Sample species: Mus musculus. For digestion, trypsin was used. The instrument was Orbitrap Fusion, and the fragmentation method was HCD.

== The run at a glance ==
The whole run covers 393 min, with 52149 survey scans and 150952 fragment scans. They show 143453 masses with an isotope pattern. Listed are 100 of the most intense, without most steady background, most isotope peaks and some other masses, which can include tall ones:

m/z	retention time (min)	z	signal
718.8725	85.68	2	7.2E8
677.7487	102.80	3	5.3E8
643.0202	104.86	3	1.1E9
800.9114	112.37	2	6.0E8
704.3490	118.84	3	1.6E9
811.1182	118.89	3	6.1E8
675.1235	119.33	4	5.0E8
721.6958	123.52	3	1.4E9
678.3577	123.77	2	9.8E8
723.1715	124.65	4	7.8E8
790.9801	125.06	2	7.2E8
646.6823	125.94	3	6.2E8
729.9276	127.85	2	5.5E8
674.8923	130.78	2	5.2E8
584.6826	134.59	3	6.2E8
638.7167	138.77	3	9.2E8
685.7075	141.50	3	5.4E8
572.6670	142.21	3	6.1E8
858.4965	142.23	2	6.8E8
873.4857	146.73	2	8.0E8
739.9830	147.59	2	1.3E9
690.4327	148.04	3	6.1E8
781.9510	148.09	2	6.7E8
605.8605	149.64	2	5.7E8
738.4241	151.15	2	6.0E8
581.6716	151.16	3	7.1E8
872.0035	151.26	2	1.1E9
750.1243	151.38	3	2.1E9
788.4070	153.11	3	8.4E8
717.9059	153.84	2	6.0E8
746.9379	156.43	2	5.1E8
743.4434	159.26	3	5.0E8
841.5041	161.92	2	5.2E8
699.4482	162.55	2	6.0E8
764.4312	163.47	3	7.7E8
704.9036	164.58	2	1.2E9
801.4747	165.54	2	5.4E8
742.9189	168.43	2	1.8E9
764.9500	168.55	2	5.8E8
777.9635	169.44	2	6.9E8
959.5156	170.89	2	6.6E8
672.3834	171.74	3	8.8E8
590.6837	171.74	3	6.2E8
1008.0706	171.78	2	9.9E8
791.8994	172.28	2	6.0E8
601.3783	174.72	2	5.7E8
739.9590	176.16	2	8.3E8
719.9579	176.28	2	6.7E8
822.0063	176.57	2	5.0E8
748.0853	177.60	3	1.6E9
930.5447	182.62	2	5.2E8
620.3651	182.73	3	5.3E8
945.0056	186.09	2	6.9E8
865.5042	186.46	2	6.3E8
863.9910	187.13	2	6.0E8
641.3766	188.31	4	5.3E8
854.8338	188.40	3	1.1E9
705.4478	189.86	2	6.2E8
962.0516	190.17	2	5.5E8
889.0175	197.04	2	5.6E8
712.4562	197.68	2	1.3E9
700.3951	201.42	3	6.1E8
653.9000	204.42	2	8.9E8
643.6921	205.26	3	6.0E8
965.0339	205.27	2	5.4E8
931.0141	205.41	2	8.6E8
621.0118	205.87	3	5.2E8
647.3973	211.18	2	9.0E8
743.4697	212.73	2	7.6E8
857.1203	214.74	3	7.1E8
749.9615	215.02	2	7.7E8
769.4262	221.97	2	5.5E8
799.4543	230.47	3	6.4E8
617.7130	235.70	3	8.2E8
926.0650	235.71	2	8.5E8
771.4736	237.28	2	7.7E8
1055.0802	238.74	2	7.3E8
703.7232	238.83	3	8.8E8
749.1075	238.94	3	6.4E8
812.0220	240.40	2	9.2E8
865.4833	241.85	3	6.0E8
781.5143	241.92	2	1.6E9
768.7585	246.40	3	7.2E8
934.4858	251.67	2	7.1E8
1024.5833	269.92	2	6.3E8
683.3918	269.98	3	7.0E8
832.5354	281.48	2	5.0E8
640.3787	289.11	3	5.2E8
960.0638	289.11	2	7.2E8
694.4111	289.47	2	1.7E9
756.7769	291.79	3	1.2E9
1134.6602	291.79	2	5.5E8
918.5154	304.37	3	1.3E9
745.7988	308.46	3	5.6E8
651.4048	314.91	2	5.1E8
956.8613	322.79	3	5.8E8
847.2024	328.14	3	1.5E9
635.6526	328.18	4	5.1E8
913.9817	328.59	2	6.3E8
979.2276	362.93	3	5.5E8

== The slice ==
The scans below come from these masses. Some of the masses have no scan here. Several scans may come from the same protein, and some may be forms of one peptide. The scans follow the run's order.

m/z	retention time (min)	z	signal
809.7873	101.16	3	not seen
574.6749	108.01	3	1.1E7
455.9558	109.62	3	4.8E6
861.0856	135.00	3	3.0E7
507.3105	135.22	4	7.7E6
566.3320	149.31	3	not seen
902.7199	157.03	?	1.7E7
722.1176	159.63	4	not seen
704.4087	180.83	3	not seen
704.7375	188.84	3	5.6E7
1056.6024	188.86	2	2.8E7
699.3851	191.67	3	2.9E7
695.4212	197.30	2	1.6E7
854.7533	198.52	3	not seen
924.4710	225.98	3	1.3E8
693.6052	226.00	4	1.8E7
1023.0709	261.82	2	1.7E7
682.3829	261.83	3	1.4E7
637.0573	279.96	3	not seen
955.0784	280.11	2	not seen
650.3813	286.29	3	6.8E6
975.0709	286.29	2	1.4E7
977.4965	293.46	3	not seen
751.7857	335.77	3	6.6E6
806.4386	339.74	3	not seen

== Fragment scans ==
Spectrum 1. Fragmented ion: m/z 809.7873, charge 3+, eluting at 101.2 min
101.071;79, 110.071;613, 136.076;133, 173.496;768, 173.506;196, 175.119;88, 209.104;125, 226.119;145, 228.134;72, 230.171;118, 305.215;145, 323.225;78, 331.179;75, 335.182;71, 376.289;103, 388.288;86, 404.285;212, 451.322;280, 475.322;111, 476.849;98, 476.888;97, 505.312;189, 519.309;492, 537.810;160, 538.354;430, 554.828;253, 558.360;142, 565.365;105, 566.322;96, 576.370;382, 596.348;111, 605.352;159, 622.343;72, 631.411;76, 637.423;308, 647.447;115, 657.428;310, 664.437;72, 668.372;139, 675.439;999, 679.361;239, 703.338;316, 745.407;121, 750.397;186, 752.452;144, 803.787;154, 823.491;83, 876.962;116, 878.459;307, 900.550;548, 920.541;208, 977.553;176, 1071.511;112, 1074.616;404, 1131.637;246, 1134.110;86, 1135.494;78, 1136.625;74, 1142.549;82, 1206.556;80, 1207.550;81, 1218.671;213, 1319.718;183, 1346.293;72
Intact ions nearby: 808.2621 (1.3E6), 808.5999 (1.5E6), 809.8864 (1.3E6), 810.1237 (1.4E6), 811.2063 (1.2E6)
Fragment ions:
y1 451.322
y2 538.354
y3 637.423
y4 752.452
y5 823.491
y6 920.541
y7 977.553
y8 1074.616
y8(2+) 537.810
y9 1131.637
y9(2+) 566.322
y10 1218.671
y11 1319.718
y15(2+) 876.962
b1 404.285
b2 475.322
b3 576.370
b4 675.439
b6 900.550
b7(2+) 519.309
b8(2+) 554.828
b9(2+) 605.352
b3-H2O 558.360
b4-H2O 657.428
b9-H2O(2+) 596.348
b11-H2O(2+) 668.372
b13-H2O(2+) 745.407
a1 376.289
a4 647.447
p-H2O(3+) 803.787
internal HA 209.104
internal PQ 226.119
immonium Q 101.071
immonium H 110.071
cleaved tag 305.215
Potential peptides: {"[TMTpro]-VATVPQHATSGPGPADVSK[TMTpro]": 0.99}

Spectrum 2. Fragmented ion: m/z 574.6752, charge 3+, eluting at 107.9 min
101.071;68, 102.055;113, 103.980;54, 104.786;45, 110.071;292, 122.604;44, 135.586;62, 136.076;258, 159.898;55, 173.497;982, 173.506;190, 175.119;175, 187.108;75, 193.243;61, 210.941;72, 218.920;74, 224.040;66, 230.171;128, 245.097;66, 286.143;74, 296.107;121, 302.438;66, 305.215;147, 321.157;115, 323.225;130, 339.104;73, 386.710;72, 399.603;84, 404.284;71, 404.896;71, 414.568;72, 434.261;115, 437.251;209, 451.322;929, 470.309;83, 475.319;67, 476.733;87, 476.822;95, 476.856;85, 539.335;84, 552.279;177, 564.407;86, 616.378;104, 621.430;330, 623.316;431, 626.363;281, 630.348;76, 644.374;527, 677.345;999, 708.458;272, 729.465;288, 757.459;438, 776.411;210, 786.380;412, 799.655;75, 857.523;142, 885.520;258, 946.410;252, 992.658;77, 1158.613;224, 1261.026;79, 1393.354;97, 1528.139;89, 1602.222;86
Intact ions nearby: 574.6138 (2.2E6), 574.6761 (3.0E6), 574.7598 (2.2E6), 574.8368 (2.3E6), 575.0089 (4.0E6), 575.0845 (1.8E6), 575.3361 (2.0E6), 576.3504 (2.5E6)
Fragment ions:
y1 451.322
y2 564.407
y3 621.430
y4 708.458
b4 470.309
b6 644.374
b7 757.459
b8 885.520
b11 1158.613
b5-H2O 539.335
b6-H2O 626.363
b8-H2O(2+) 434.261
a6 616.378
a7 729.465
a8 857.523
immonium Q 101.071
immonium E 102.055
cleaved tag 305.215
Potential peptides: {"RLTVSSLQESGLK[TMTpro]": 0.99}

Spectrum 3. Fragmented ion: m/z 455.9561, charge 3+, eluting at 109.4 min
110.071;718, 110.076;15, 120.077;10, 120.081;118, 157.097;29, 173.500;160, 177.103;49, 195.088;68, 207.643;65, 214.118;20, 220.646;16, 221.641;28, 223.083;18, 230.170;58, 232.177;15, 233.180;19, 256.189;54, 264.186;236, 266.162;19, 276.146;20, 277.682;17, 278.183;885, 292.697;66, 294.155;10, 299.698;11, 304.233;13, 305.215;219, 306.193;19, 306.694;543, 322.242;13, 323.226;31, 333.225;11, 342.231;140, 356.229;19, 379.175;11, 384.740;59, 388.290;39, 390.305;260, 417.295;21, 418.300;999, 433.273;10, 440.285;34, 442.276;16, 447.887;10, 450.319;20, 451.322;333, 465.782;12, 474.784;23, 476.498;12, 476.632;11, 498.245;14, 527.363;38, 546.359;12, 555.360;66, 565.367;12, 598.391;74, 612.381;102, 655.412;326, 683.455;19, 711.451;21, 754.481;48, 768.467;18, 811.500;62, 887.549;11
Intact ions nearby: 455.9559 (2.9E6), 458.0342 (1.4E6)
Fragment ions:
y1 451.322
y2 598.391
y2(2+) 299.698
y3 655.412
y4 754.481
y5 811.500
y6(2+) 474.784
b1 418.300
b2 555.360
b2(2+) 278.183
b3 612.381
b3(2+) 306.694
b4 711.451
b4(2+) 356.229
b5 768.467
b5(2+) 384.740
a1 390.305
a2 527.363
a4 683.455
internal GV 157.097
internal HG 195.088
internal GVG 214.118
internal HGV 294.155
immonium H 110.071
immonium F 120.081
cleaved tag 305.215
Potential peptides: {"[TMTpro]-IHGVGFK[TMTpro]": 0.99}

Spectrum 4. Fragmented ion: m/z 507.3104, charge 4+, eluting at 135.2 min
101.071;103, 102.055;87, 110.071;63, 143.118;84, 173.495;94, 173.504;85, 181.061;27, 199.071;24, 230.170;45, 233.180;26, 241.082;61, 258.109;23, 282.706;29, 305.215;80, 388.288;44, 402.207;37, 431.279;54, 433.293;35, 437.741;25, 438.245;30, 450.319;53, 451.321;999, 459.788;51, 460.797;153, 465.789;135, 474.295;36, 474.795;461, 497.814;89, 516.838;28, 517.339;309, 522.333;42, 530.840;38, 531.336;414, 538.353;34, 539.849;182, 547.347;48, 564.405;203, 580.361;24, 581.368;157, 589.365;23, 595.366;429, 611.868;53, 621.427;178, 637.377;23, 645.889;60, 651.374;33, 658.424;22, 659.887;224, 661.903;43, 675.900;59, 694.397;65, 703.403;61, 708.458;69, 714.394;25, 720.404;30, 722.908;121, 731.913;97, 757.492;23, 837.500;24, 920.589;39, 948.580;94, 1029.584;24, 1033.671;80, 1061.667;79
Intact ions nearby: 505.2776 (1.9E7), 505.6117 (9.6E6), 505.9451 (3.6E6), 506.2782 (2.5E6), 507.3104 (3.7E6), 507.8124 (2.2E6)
Relative to scan 2, the neutral mass is about 304.21 Da heavier. Recurring here: that scan's y1, y2, y3 and y4. Moved by the same mass: scan 2's b6 to 948.580, b7 to 1061.667.
Fragment ions:
y1 451.321
y2 564.405
y2(2+) 282.706
y3 621.427
y4 708.458
y5 837.500
b5(2+) 431.279
b6 948.580
b6(2+) 474.795
b7 1061.667
b7(2+) 531.336
b8(2+) 595.366
b9(2+) 659.887
b10(2+) 703.403
b11(2+) 731.913
b3-NH3 658.424
b4-NH3 757.492
b6-H2O(2+) 465.789
b7-H2O(2+) 522.333
b9-NH3(2+) 651.374
b10-H2O(2+) 694.397
b11-H2O(2+) 722.908
a6 920.589
a7 1033.671
internal QE 258.109
immonium Q 101.071
immonium E 102.055
cleaved tag 305.215
Potential peptides: {"[TMTpro]-RLTVSSLQESGLK[TMTpro]": 0.99}

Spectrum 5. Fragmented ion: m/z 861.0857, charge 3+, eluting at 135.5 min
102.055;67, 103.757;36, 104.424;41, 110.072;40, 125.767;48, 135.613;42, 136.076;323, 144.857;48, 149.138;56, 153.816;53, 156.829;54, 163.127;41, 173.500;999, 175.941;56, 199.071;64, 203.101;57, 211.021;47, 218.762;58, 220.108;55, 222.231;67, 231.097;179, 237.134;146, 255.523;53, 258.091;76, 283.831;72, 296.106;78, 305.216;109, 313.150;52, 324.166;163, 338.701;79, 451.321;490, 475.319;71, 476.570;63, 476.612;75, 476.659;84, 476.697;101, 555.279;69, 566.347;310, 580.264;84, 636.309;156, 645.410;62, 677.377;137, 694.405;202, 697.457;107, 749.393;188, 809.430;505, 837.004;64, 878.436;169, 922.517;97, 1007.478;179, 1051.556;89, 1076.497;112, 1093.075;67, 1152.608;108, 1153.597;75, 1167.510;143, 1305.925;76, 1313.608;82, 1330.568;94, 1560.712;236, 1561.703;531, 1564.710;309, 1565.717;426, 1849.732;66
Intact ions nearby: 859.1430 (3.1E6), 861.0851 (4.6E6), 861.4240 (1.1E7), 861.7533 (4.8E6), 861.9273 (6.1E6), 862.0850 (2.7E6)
Fragment ions:
y1 451.321
y2 566.347
y3 694.405
y4 809.430
y5 922.517
y6 1051.556
y7 1152.608
b2 237.134
b3 324.166
b7 636.309
b8 749.393
b9 878.436
b10 1007.478
b11 1167.510
b12 1330.568
y3-NH3 677.377
y3-H2O(2+) 338.701
internal TE-CO 203.101
internal TE 231.097
internal PSGA 313.150
internal PSGALE 555.279
immonium E 102.055
immonium H 110.072
immonium Y 136.076
cleaved tag 305.216
Potential peptides: {"VHSPSGALEEC[Carbamidomethyl]YVTEIDQDK[TMTpro]": 0.99}

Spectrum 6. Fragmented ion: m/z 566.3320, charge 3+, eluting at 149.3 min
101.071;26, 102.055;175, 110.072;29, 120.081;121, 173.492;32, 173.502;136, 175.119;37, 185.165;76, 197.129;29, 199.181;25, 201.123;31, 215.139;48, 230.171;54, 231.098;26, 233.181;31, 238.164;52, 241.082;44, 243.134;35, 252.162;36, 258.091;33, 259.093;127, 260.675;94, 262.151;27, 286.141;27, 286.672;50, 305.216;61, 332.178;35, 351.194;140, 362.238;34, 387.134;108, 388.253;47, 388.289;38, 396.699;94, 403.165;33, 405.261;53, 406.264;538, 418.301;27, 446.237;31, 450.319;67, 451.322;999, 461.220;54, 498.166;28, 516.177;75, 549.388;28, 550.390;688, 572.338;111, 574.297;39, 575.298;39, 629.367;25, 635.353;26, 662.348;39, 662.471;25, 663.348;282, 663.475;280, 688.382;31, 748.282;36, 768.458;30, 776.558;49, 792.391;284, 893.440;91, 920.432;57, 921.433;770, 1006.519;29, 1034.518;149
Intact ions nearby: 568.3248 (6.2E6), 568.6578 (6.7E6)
Fragment ions:
y1 451.322
y2 550.390
y3 663.475
y4 776.558
b1 406.264
b3 663.348
b4 792.391
b5 921.433
b6 1034.518
a3 635.353
a5 893.440
a6 1006.519
internal EI-CO 215.139
internal EE-CO 231.098
internal EE-H2O 241.082
internal EI 243.134
internal PC[Carbamidomethyl] 258.091
internal EE 259.093
internal PC[Carbamidomethyl]E 387.134
internal PC[Carbamidomethyl]EE 516.177
immonium E 102.055
cleaved tag 305.216
Potential peptides: {"[TMTpro]-TPC[Carbamidomethyl]EEILVK[TMTpro]": 0.99}

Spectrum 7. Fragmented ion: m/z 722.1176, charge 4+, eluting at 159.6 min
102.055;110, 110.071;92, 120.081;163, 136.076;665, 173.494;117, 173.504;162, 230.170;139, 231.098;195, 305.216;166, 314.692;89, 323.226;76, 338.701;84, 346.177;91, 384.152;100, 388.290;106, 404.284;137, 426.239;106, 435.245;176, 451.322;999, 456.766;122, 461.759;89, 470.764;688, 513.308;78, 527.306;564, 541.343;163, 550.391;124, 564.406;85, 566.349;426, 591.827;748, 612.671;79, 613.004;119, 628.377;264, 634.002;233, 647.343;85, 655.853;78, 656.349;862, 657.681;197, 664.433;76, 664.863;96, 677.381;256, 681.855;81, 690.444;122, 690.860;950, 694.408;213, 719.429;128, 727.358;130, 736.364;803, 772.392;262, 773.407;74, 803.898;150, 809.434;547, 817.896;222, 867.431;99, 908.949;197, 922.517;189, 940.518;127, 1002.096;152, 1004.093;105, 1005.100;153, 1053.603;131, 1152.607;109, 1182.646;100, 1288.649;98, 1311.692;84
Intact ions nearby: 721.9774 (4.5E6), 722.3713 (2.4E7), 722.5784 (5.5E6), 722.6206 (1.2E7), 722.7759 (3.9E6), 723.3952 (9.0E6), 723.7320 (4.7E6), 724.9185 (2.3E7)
Relative to scan 5, this peptide measures about 304.21 Da heavier. The peaks in common include scan 5's y1, y2, y3, y4, y5 and y7. Moved by the same mass: scan 5's b2 to 541.343, b3 to 628.377, b7 to 940.518, b8 to 1053.603, b9 to 1182.646.
Fragment ions:
y1 451.322
y2 566.349
y3 694.408
y4 809.434
y5 922.517
y5(2+) 461.759
y7 1152.607
b1 404.284
b2 541.343
b3 628.377
b3(2+) 314.692
b6(2+) 435.245
b7 940.518
b7(2+) 470.764
b8 1053.603
b8(2+) 527.306
b9 1182.646
b9(2+) 591.827
b10 1311.692
b10(2+) 656.349
b11(2+) 736.364
b12(2+) 817.896
b13(2+) 867.431
y3-NH3 677.381
y3-H2O(2+) 338.701
b6-H2O(2+) 426.239
b10-H2O(2+) 647.343
b11-H2O(2+) 727.358
b14-H2O(2+) 908.949
internal TE 231.098
immonium E 102.055
immonium H 110.071
immonium Y 136.076
cleaved tag 305.216
Potential peptides: {"[TMTpro]-VHSPSGALEEC[Carbamidomethyl]YVTEIDQDK[TMTpro]": 0.99}

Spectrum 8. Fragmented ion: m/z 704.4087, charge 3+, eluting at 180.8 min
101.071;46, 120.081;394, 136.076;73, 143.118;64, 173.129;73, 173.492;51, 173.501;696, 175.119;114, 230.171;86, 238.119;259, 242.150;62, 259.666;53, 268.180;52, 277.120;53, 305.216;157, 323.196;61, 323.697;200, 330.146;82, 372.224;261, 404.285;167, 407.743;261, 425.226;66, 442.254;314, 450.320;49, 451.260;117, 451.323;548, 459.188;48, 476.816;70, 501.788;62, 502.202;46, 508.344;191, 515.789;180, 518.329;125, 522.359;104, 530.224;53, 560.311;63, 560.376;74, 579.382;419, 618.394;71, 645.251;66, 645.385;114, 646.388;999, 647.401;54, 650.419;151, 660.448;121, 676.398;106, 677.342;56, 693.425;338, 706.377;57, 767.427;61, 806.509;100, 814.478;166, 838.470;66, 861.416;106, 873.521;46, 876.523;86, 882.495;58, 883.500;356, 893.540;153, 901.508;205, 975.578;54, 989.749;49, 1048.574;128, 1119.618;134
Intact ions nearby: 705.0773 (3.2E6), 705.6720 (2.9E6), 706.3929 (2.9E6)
Fragment ions:
y1 451.323
y2 522.359
y3 579.382
y4 693.425
y5 806.509
y6 893.540
b1 404.285
b2 518.329
b3 646.388
b5 814.478
b6 901.508
b7 1048.574
b8 1119.618
y4-NH3 676.398
y6-NH3 876.523
y7-NH3 975.578
b6-H2O 883.500
a3 618.394
a6 873.521
immonium Q 101.071
immonium F 120.081
cleaved tag 305.216
Potential peptides: {"[TMTpro]-VNQPASFAVSLNGAK[TMTpro]": 0.99}

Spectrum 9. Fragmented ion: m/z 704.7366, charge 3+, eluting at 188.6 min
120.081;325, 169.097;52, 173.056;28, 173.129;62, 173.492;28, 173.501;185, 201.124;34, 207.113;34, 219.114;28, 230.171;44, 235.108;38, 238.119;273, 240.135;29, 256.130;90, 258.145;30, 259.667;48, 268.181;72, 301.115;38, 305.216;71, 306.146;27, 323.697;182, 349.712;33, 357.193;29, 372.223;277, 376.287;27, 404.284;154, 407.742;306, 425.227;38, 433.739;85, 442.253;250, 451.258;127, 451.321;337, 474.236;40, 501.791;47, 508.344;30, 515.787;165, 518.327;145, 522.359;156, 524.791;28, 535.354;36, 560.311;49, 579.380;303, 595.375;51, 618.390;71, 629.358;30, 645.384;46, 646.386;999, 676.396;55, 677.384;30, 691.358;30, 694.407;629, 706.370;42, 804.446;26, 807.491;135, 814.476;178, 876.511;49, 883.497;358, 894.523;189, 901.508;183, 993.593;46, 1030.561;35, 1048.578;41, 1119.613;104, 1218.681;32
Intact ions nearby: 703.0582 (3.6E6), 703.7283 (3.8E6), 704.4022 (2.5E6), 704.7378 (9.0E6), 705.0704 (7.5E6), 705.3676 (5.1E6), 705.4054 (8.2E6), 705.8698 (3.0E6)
Against scan 8, the neutral mass is about 0.98 Da heavier. Recurring here: that scan's b3, b5, b6, b7, b8, y1, y2 and y3. Shifted by that mass: that scan's y4 to 694.407, y5 to 807.491, y6 to 894.523.
Fragment ions:
y1 451.321
y2 522.359
y3 579.380
y4 694.407
y5 807.491
y6 894.523
y7 993.593
b1 404.284
b2 518.327
b3 646.386
b5 814.476
b6 901.508
b7 1048.578
b8 1119.613
b9 1218.681
y4-H2O 676.396
y4-NH3 677.384
y6-H2O 876.511
b3-NH3 629.358
b6-H2O 883.497
b7-H2O 1030.561
a1 376.287
a3 618.390
internal PA 169.097
internal N[Deamidated]G 173.056
internal SL-CO 173.129
internal SL 201.124
internal SF-CO 207.113
internal FA 219.114
internal SF 235.108
internal PAS-H2O 238.119
internal AVS-H2O 240.135
internal PAS 256.130
internal AVS 258.145
internal ASF 306.146
internal PASFA 474.236
immonium F 120.081
cleaved tag 305.216
Potential peptides: {"[TMTpro]-VNQPASFAVSLN[Deamidated]GAK[TMTpro]": 0.99}

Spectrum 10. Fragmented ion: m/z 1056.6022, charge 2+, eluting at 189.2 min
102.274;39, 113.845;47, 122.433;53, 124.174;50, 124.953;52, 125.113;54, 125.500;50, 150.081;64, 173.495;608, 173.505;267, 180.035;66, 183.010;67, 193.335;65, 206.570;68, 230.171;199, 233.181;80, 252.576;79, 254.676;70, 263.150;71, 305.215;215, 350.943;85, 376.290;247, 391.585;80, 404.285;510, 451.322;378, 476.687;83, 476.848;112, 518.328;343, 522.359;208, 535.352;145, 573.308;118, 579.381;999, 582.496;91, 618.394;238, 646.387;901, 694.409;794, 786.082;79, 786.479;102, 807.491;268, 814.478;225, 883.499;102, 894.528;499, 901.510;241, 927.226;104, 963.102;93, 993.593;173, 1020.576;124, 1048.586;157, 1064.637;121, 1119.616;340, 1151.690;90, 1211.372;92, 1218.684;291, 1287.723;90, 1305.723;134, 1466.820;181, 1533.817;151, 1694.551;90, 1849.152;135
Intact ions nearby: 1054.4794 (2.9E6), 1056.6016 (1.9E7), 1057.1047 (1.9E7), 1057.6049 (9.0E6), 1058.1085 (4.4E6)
Same neutral mass as scan 9, in a different charge state. Recurring here: scan 9's b9, y1, y2, y3, y4, y5, y6 and y7.
Fragment ions:
y1 451.322
y2 522.359
y3 579.381
y4 694.409
y5 807.491
y6 894.528
y7 993.593
y8 1064.637
y12 1466.820
b1 404.285
b2 518.328
b3 646.387
b5 814.478
b6 901.510
b7 1048.586
b8 1119.616
b9 1218.684
b10 1305.723
b12 1533.817
b6-H2O 883.499
a1 376.290
a3 618.394
a5 786.479
internal PASFAV 573.308
cleaved tag 305.215
Potential peptides: {"[TMTpro]-VNQPASFAVSLN[Deamidated]GAK[TMTpro]": 0.99}

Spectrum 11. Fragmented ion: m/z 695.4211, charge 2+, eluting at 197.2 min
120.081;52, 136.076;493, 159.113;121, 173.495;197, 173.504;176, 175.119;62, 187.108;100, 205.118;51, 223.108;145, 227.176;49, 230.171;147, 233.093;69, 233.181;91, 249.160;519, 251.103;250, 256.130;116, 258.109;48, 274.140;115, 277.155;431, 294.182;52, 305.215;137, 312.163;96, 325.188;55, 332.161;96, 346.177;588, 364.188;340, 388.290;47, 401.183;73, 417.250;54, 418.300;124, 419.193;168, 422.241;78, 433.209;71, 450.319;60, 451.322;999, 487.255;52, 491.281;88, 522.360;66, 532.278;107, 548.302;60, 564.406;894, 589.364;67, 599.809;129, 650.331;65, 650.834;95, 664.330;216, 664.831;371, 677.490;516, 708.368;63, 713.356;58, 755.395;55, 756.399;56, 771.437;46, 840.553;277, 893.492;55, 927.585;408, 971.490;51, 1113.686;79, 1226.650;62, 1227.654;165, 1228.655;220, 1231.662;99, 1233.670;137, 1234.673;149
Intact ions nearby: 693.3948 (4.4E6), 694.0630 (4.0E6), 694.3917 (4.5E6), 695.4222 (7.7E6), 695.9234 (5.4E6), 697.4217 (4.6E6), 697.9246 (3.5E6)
Fragment ions:
y1 451.322
y2 564.406
y3 677.490
y4 840.553
y5 927.585
y7 1113.686
b2 277.155
b3 364.188
b6 713.356
b3-H2O 346.177
b5-H2O 532.278
a2 249.160
internal SV-CO 159.113
internal SV 187.108
internal YS-CO 223.108
internal LL 227.176
internal YS-H2O 233.093
internal YS 251.103
internal SVS-H2O 256.130
internal SVS 274.140
immonium Y 136.076
cleaved tag 305.215
Potential peptides: {"LYSVSYLLK[TMTpro]": 0.99}

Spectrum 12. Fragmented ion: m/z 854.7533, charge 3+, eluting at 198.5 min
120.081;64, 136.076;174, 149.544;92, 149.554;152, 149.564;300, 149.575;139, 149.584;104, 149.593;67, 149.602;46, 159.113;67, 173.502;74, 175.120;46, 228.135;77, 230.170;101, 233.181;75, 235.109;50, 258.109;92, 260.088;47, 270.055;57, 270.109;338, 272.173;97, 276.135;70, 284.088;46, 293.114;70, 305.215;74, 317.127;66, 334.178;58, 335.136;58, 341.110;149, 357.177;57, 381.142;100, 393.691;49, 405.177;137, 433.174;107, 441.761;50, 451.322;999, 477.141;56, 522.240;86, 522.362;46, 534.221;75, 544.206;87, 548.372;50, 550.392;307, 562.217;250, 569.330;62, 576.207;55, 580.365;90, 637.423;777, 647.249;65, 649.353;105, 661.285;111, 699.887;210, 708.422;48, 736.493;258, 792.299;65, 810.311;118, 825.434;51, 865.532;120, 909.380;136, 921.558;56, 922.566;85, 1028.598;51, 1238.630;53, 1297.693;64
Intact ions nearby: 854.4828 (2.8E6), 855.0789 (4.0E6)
Fragment ions:
y1 451.322
y2 550.392
y3 637.423
y4 736.493
y5 865.532
y6 1028.598
y9 1297.693
y9(2+) 649.353
b3 260.088
b5 477.141
b6 576.207
b7 647.249
b8 810.311
b9 909.380
b8-H2O 792.299
internal VQ 228.135
internal AY 235.109
internal QE 258.109
internal PGD 270.109
internal YE 293.114
internal C[Carbamidomethyl]GV 317.127
internal VAY 334.178
internal VQE 357.177
internal PGDY 433.174
internal PGDYE 562.217
internal PGDYEV 661.285
immonium Y 136.076
cleaved tag 305.215
Potential peptides: {"DGSC[Carbamidomethyl]GVAYVVQEPGDYEVSVK[TMTpro]": 0.99}

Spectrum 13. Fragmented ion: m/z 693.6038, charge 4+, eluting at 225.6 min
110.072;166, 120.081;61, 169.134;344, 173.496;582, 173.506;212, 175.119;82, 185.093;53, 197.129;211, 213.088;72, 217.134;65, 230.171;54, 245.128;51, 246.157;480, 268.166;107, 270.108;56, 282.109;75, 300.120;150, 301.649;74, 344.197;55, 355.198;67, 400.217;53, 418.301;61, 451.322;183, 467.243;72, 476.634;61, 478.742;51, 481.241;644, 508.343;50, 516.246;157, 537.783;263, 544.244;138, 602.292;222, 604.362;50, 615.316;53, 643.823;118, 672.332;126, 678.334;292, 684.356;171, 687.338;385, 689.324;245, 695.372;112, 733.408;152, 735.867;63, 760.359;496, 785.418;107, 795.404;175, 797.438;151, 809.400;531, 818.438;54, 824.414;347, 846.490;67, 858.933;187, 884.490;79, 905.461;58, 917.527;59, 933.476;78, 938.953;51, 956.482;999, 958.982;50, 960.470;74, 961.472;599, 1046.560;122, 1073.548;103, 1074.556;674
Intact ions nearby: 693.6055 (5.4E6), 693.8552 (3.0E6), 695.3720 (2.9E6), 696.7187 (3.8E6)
Fragment ions:
y1 175.119
y2 246.157
y6 602.292
y6(2+) 301.649
y7 689.324
y8 760.359
y10 956.482
y10(2+) 478.742
b3 695.372
b4 824.414
b5 961.472
b5(2+) 481.241
b6 1074.556
b6(2+) 537.783
b8(2+) 643.823
b9(2+) 687.338
b10(2+) 735.867
b11(2+) 809.400
b12(2+) 858.933
a5 933.476
a6 1046.560
internal VP-CO 169.134
internal SP 185.093
internal VP 197.129
internal PD 213.088
internal PF-CO 217.134
internal PF 245.128
internal PVA 268.166
internal PDS-H2O 282.109
internal PDS 300.120
internal PFV 344.197
internal PVAS 355.198
internal PDSPF 544.244
immonium H 110.072
immonium F 120.081
Potential peptides: {"[TMTpro]-FNEEHIPDSPFVVPVASPSGDAR": 0.99}

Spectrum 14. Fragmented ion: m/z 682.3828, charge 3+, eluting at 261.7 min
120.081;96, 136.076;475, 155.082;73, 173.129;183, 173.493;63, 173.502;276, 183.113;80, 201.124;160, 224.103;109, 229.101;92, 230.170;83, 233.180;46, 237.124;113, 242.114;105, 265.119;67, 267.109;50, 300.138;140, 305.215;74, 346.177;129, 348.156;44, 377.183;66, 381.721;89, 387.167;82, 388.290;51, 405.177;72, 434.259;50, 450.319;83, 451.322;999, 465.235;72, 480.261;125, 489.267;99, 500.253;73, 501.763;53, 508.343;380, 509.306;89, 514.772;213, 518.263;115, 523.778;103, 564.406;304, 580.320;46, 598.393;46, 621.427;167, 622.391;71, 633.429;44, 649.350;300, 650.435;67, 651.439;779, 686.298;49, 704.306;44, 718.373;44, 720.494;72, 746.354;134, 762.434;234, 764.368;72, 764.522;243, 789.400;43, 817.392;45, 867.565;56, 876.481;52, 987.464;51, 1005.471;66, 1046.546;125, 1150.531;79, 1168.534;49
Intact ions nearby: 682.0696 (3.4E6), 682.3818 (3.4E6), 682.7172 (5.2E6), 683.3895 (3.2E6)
Fragment ions:
y1 451.322
y2 564.406
y3 651.439
y4 764.522
b2 201.124
b4 465.235
b7 764.368
b10 1005.471
b11 1168.534
y3-H2O 633.429
b2-H2O 183.113
b3-H2O 346.177
b7-H2O 746.354
b10-H2O 987.464
b11-H2O 1150.531
a2 173.129
internal PG 155.082
internal PGS-H2O 224.103
internal PM 229.101
internal TY-CO 237.124
internal PGS 242.114
internal TY 265.119
internal PMA 300.138
internal PGSY 405.177
internal PGSYL 518.263
immonium Y 136.076
cleaved tag 305.215
Potential peptides: {"VTYTPMAPGSYLISIK[TMTpro]": 0.99}

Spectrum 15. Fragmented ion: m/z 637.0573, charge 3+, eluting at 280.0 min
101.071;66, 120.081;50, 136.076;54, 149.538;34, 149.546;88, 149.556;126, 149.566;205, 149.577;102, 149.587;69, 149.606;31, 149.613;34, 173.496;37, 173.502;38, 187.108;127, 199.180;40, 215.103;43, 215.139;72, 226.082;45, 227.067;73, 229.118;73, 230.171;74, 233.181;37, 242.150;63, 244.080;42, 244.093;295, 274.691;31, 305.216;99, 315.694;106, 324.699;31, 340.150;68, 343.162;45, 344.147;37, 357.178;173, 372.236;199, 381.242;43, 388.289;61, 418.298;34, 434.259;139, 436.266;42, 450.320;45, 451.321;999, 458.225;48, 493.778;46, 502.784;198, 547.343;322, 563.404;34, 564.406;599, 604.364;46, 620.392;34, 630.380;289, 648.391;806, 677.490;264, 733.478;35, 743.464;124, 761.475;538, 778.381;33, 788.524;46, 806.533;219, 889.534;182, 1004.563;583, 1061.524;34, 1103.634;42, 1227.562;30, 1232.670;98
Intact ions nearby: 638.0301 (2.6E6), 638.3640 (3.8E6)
Fragment ions:
y1 451.321
y2 564.406
y3 677.490
y4 806.533
b1 434.259
b2 547.343
b3 648.391
b4 761.475
b5 889.534
b6 1004.563
b7 1103.634
b8 1232.670
y4-H2O 788.524
b3-H2O 630.380
b4-H2O 743.464
a3 620.392
a4 733.478
internal DV-CO 187.108
internal DV 215.103
internal LT 215.139
internal VE 229.118
internal LQ 242.150
internal QD 244.093
internal QDV 343.162
internal DVE 344.147
internal LQD 357.178
internal TLQD 458.225
immonium Q 101.071
cleaved tag 305.216
Potential peptides: {"[TMTpro]-ELTLQDVELLK[TMTpro]": 0.99}

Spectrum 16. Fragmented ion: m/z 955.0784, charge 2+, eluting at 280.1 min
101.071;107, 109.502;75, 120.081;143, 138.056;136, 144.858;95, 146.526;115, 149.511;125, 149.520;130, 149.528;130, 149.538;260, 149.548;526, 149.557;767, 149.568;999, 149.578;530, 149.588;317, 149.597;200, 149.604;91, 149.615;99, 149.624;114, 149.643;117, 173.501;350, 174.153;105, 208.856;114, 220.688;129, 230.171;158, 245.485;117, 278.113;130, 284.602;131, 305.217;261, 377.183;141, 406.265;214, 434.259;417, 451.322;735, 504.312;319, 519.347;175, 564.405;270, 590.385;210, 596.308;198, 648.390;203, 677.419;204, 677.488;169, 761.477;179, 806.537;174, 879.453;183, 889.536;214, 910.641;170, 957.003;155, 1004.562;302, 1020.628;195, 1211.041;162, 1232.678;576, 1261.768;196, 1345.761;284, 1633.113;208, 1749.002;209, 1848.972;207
Same neutral mass as scan 15, at another charge and at about the same time. Shared peaks include that scan's b4, b5, b6, b8, y1, y2, y3 and y4.
Fragment ions:
y1 451.322
y2 564.405
y3 677.488
y4 806.537
y6 1020.628
y8 1261.768
b1 434.259
b3 648.390
b4 761.477
b5 889.536
b6 1004.562
b8 1232.678
b9 1345.761
a1 406.265
a2 519.347
immonium Q 101.071
cleaved tag 305.217
Potential peptides: {"[TMTpro]-ELTLQDVELLK[TMTpro]": 0.99}

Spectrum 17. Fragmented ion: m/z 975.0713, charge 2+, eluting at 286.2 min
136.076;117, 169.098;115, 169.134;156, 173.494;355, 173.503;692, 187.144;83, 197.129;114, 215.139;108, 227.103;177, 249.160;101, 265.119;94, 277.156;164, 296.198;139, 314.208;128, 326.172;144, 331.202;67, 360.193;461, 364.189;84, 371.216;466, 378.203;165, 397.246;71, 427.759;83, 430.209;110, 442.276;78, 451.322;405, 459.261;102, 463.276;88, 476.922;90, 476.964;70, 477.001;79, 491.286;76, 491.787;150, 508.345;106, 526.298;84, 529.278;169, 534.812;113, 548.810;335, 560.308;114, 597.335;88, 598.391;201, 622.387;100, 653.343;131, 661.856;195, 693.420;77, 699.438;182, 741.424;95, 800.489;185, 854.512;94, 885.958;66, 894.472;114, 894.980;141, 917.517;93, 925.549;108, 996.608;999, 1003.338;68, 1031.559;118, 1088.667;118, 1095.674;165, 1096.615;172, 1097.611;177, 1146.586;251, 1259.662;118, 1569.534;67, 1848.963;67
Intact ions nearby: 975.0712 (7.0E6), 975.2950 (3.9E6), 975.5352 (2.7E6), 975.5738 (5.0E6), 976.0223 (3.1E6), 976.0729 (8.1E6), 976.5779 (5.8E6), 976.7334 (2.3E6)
Fragment ions:
y1 451.322
y2 598.391
y3 699.438
y4 800.489
y6 996.608
y7 1095.674
b2 277.156
b3 378.203
b4 491.286
b3-H2O 360.193
a2 249.160
internal VPV 296.198
internal TLV 314.208
internal VTY 364.189
internal VPVT 397.246
internal YVPV 459.261
immonium Y 136.076
Potential peptides: {"LYTLVTYVPVTTFK[TMTpro]": 0.99}

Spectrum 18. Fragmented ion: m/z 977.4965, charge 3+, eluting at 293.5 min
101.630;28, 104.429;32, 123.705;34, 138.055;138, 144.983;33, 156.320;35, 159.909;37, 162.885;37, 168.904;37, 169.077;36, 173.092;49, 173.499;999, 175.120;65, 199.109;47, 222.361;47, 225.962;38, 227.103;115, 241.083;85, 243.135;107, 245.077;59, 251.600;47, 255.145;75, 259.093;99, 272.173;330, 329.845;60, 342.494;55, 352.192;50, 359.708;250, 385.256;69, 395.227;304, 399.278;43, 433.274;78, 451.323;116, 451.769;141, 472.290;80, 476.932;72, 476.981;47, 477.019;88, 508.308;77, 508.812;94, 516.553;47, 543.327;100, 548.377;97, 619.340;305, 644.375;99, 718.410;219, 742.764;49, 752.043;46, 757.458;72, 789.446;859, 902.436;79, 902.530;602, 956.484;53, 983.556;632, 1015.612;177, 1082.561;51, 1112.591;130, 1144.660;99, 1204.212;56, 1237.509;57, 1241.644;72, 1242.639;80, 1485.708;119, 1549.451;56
Fragment ions:
y1 175.120
y2 272.173
y3 385.256
y4 472.290
y5 543.327
y6 644.375
y7 757.458
y9 983.556
y10 1112.591
y11 1241.644
y13 1485.708
b1 433.274
b3 619.340
b4 718.410
b5 789.446
b6 902.530
b7 1015.612
b8 1144.660
y2-NH3 255.145
internal TA 173.092
internal EP-CO 199.109
internal EP 227.103
internal EE-H2O 241.083
internal LE 243.135
internal DE 245.077
internal EE 259.093
y11 13C 1242.639
Potential peptides: {"[TMTpro]-QADVALLEETADEEEPELTASLPR": 0.99}

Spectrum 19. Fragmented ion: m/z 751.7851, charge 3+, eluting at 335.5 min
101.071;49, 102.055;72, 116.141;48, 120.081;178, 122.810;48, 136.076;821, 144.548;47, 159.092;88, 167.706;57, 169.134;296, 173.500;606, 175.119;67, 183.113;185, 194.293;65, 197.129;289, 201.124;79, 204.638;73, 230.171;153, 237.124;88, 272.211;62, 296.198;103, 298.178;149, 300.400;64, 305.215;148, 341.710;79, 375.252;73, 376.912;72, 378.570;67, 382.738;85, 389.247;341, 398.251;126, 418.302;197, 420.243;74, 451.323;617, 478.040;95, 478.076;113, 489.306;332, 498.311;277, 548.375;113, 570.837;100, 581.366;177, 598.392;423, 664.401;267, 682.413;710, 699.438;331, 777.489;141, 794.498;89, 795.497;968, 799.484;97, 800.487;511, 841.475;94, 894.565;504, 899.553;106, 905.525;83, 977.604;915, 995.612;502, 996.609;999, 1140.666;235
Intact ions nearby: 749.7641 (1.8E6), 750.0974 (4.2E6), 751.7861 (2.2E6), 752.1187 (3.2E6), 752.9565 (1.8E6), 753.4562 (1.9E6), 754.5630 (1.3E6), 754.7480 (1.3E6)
Against scan 17, the neutral mass is about 304.21 Da heavier. Shared peaks include scan 17's y1, y2, y3, y4 and y6. Shifted by that mass: that scan's b2 to 581.366, b3 to 682.413, b4 to 795.497.
Fragment ions:
y1 451.323
y2 598.392
y3 699.438
y4 800.487
y5 899.553
y6 996.609
b1 418.302
b2 581.366
b3 682.413
b4 795.497
b5 894.565
b6 995.612
y3-NH3(2+) 341.710
b3-H2O 664.401
b4-H2O 777.489
b6-H2O 977.604
b7-H2O 1140.666
internal VP-CO 169.134
internal VT-H2O 183.113
internal VP 197.129
internal VT 201.124
internal VPV 296.198
internal PVT 298.178
immonium F 120.081
immonium Y 136.076
cleaved tag 305.215
Potential peptides: {"[TMTpro]-LYTLVTYVPVTTFK[TMTpro]": 0.99}

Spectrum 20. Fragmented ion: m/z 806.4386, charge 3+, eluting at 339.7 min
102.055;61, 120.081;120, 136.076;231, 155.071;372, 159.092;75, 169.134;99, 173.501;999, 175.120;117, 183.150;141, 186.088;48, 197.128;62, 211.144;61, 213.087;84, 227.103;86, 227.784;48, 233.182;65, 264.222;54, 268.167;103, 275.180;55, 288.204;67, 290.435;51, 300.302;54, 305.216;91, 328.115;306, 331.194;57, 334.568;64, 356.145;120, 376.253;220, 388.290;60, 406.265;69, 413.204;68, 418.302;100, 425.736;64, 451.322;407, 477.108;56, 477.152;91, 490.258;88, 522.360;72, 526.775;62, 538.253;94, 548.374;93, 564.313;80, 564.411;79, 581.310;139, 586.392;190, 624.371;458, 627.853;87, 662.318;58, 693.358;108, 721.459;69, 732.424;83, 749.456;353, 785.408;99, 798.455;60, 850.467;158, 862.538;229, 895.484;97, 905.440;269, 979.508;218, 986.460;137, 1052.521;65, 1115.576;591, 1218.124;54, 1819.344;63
Fragment ions:
y1 175.120
y2 288.204
y4 564.313
y5 693.358
y7 905.440
y9 1115.576
b1 376.253
b3 586.392
b4 749.456
b5 862.538
a4 721.459
internal PDD 328.115
internal PDDIP 538.253
immonium E 102.055
immonium F 120.081
immonium Y 136.076
cleaved tag 305.216
Potential peptides: {"[TMTpro]-APIYIPDDIPIPDEFELR": 0.99}

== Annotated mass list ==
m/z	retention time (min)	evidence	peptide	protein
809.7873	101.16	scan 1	[TMTpro]-VATVPQHATSGPGPADVSK[TMTpro]	Flna
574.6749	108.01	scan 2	RLTVSSLQESGLK[TMTpro]	Flna
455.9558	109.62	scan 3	[TMTpro]-IHGVGFK[TMTpro]	Rpl31
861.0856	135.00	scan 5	VHSPSGALEEC[Carbamidomethyl]YVTEIDQDK[TMTpro]	Flna
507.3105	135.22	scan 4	[TMTpro]-RLTVSSLQESGLK[TMTpro]	Flna
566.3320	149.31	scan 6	[TMTpro]-TPC[Carbamidomethyl]EEILVK[TMTpro]	Flna
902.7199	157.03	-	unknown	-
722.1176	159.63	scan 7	[TMTpro]-VHSPSGALEEC[Carbamidomethyl]YVTEIDQDK[TMTpro]	Flna
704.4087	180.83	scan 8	[TMTpro]-VNQPASFAVSLNGAK[TMTpro]	Flna
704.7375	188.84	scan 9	[TMTpro]-VNQPASFAVSLN[Deamidated]GAK[TMTpro]	Flna
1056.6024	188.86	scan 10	[TMTpro]-VNQPASFAVSLN[Deamidated]GAK[TMTpro]	Flna
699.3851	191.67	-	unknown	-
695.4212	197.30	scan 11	LYSVSYLLK[TMTpro]	Flna
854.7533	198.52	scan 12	DGSC[Carbamidomethyl]GVAYVVQEPGDYEVSVK[TMTpro]	Flna
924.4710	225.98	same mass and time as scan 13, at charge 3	[TMTpro]-FNEEHIPDSPFVVPVASPSGDAR	Flna
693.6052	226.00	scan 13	[TMTpro]-FNEEHIPDSPFVVPVASPSGDAR	Flna
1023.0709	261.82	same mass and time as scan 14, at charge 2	VTYTPMAPGSYLISIK[TMTpro]	Flna
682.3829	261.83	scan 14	VTYTPMAPGSYLISIK[TMTpro]	Flna
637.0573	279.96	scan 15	[TMTpro]-ELTLQDVELLK[TMTpro]	Trim32
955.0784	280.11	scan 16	[TMTpro]-ELTLQDVELLK[TMTpro]	Trim32
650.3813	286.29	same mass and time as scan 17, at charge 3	LYTLVTYVPVTTFK[TMTpro]	Rpl31
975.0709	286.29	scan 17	LYTLVTYVPVTTFK[TMTpro]	Rpl31
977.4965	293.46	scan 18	[TMTpro]-QADVALLEETADEEEPELTASLPR	Trim32
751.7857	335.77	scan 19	[TMTpro]-LYTLVTYVPVTTFK[TMTpro]	Rpl31
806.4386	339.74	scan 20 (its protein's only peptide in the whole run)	[TMTpro]-APIYIPDDIPIPDEFELR	Mecom (rests on one peptide)

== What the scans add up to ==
- Scans 1, 2, 4, 5, 6, 7, 8, 9, 10, 11, 12, 13 and 14: 9 peptides of Filamin-A (Flna, Q8BTM8). These scans cover residues 2290-2361, 2368-2387, 2485-2500, 2541-2559, 2599-2607 and 2613-2621 of its 2647 residues.
- Scans 3, 17 and 19: 2 peptides of Large ribosomal subunit protein eL31 (Rpl31, P62900). These scans cover residues 33-39 and 102-115 of its 125 residues.
- Scans 15, 16 and 18: 2 peptides of E3 ubiquitin-protein ligase TRIM32 (Trim32, Q8CH72). These scans cover residues 249-283 of its 655 residues.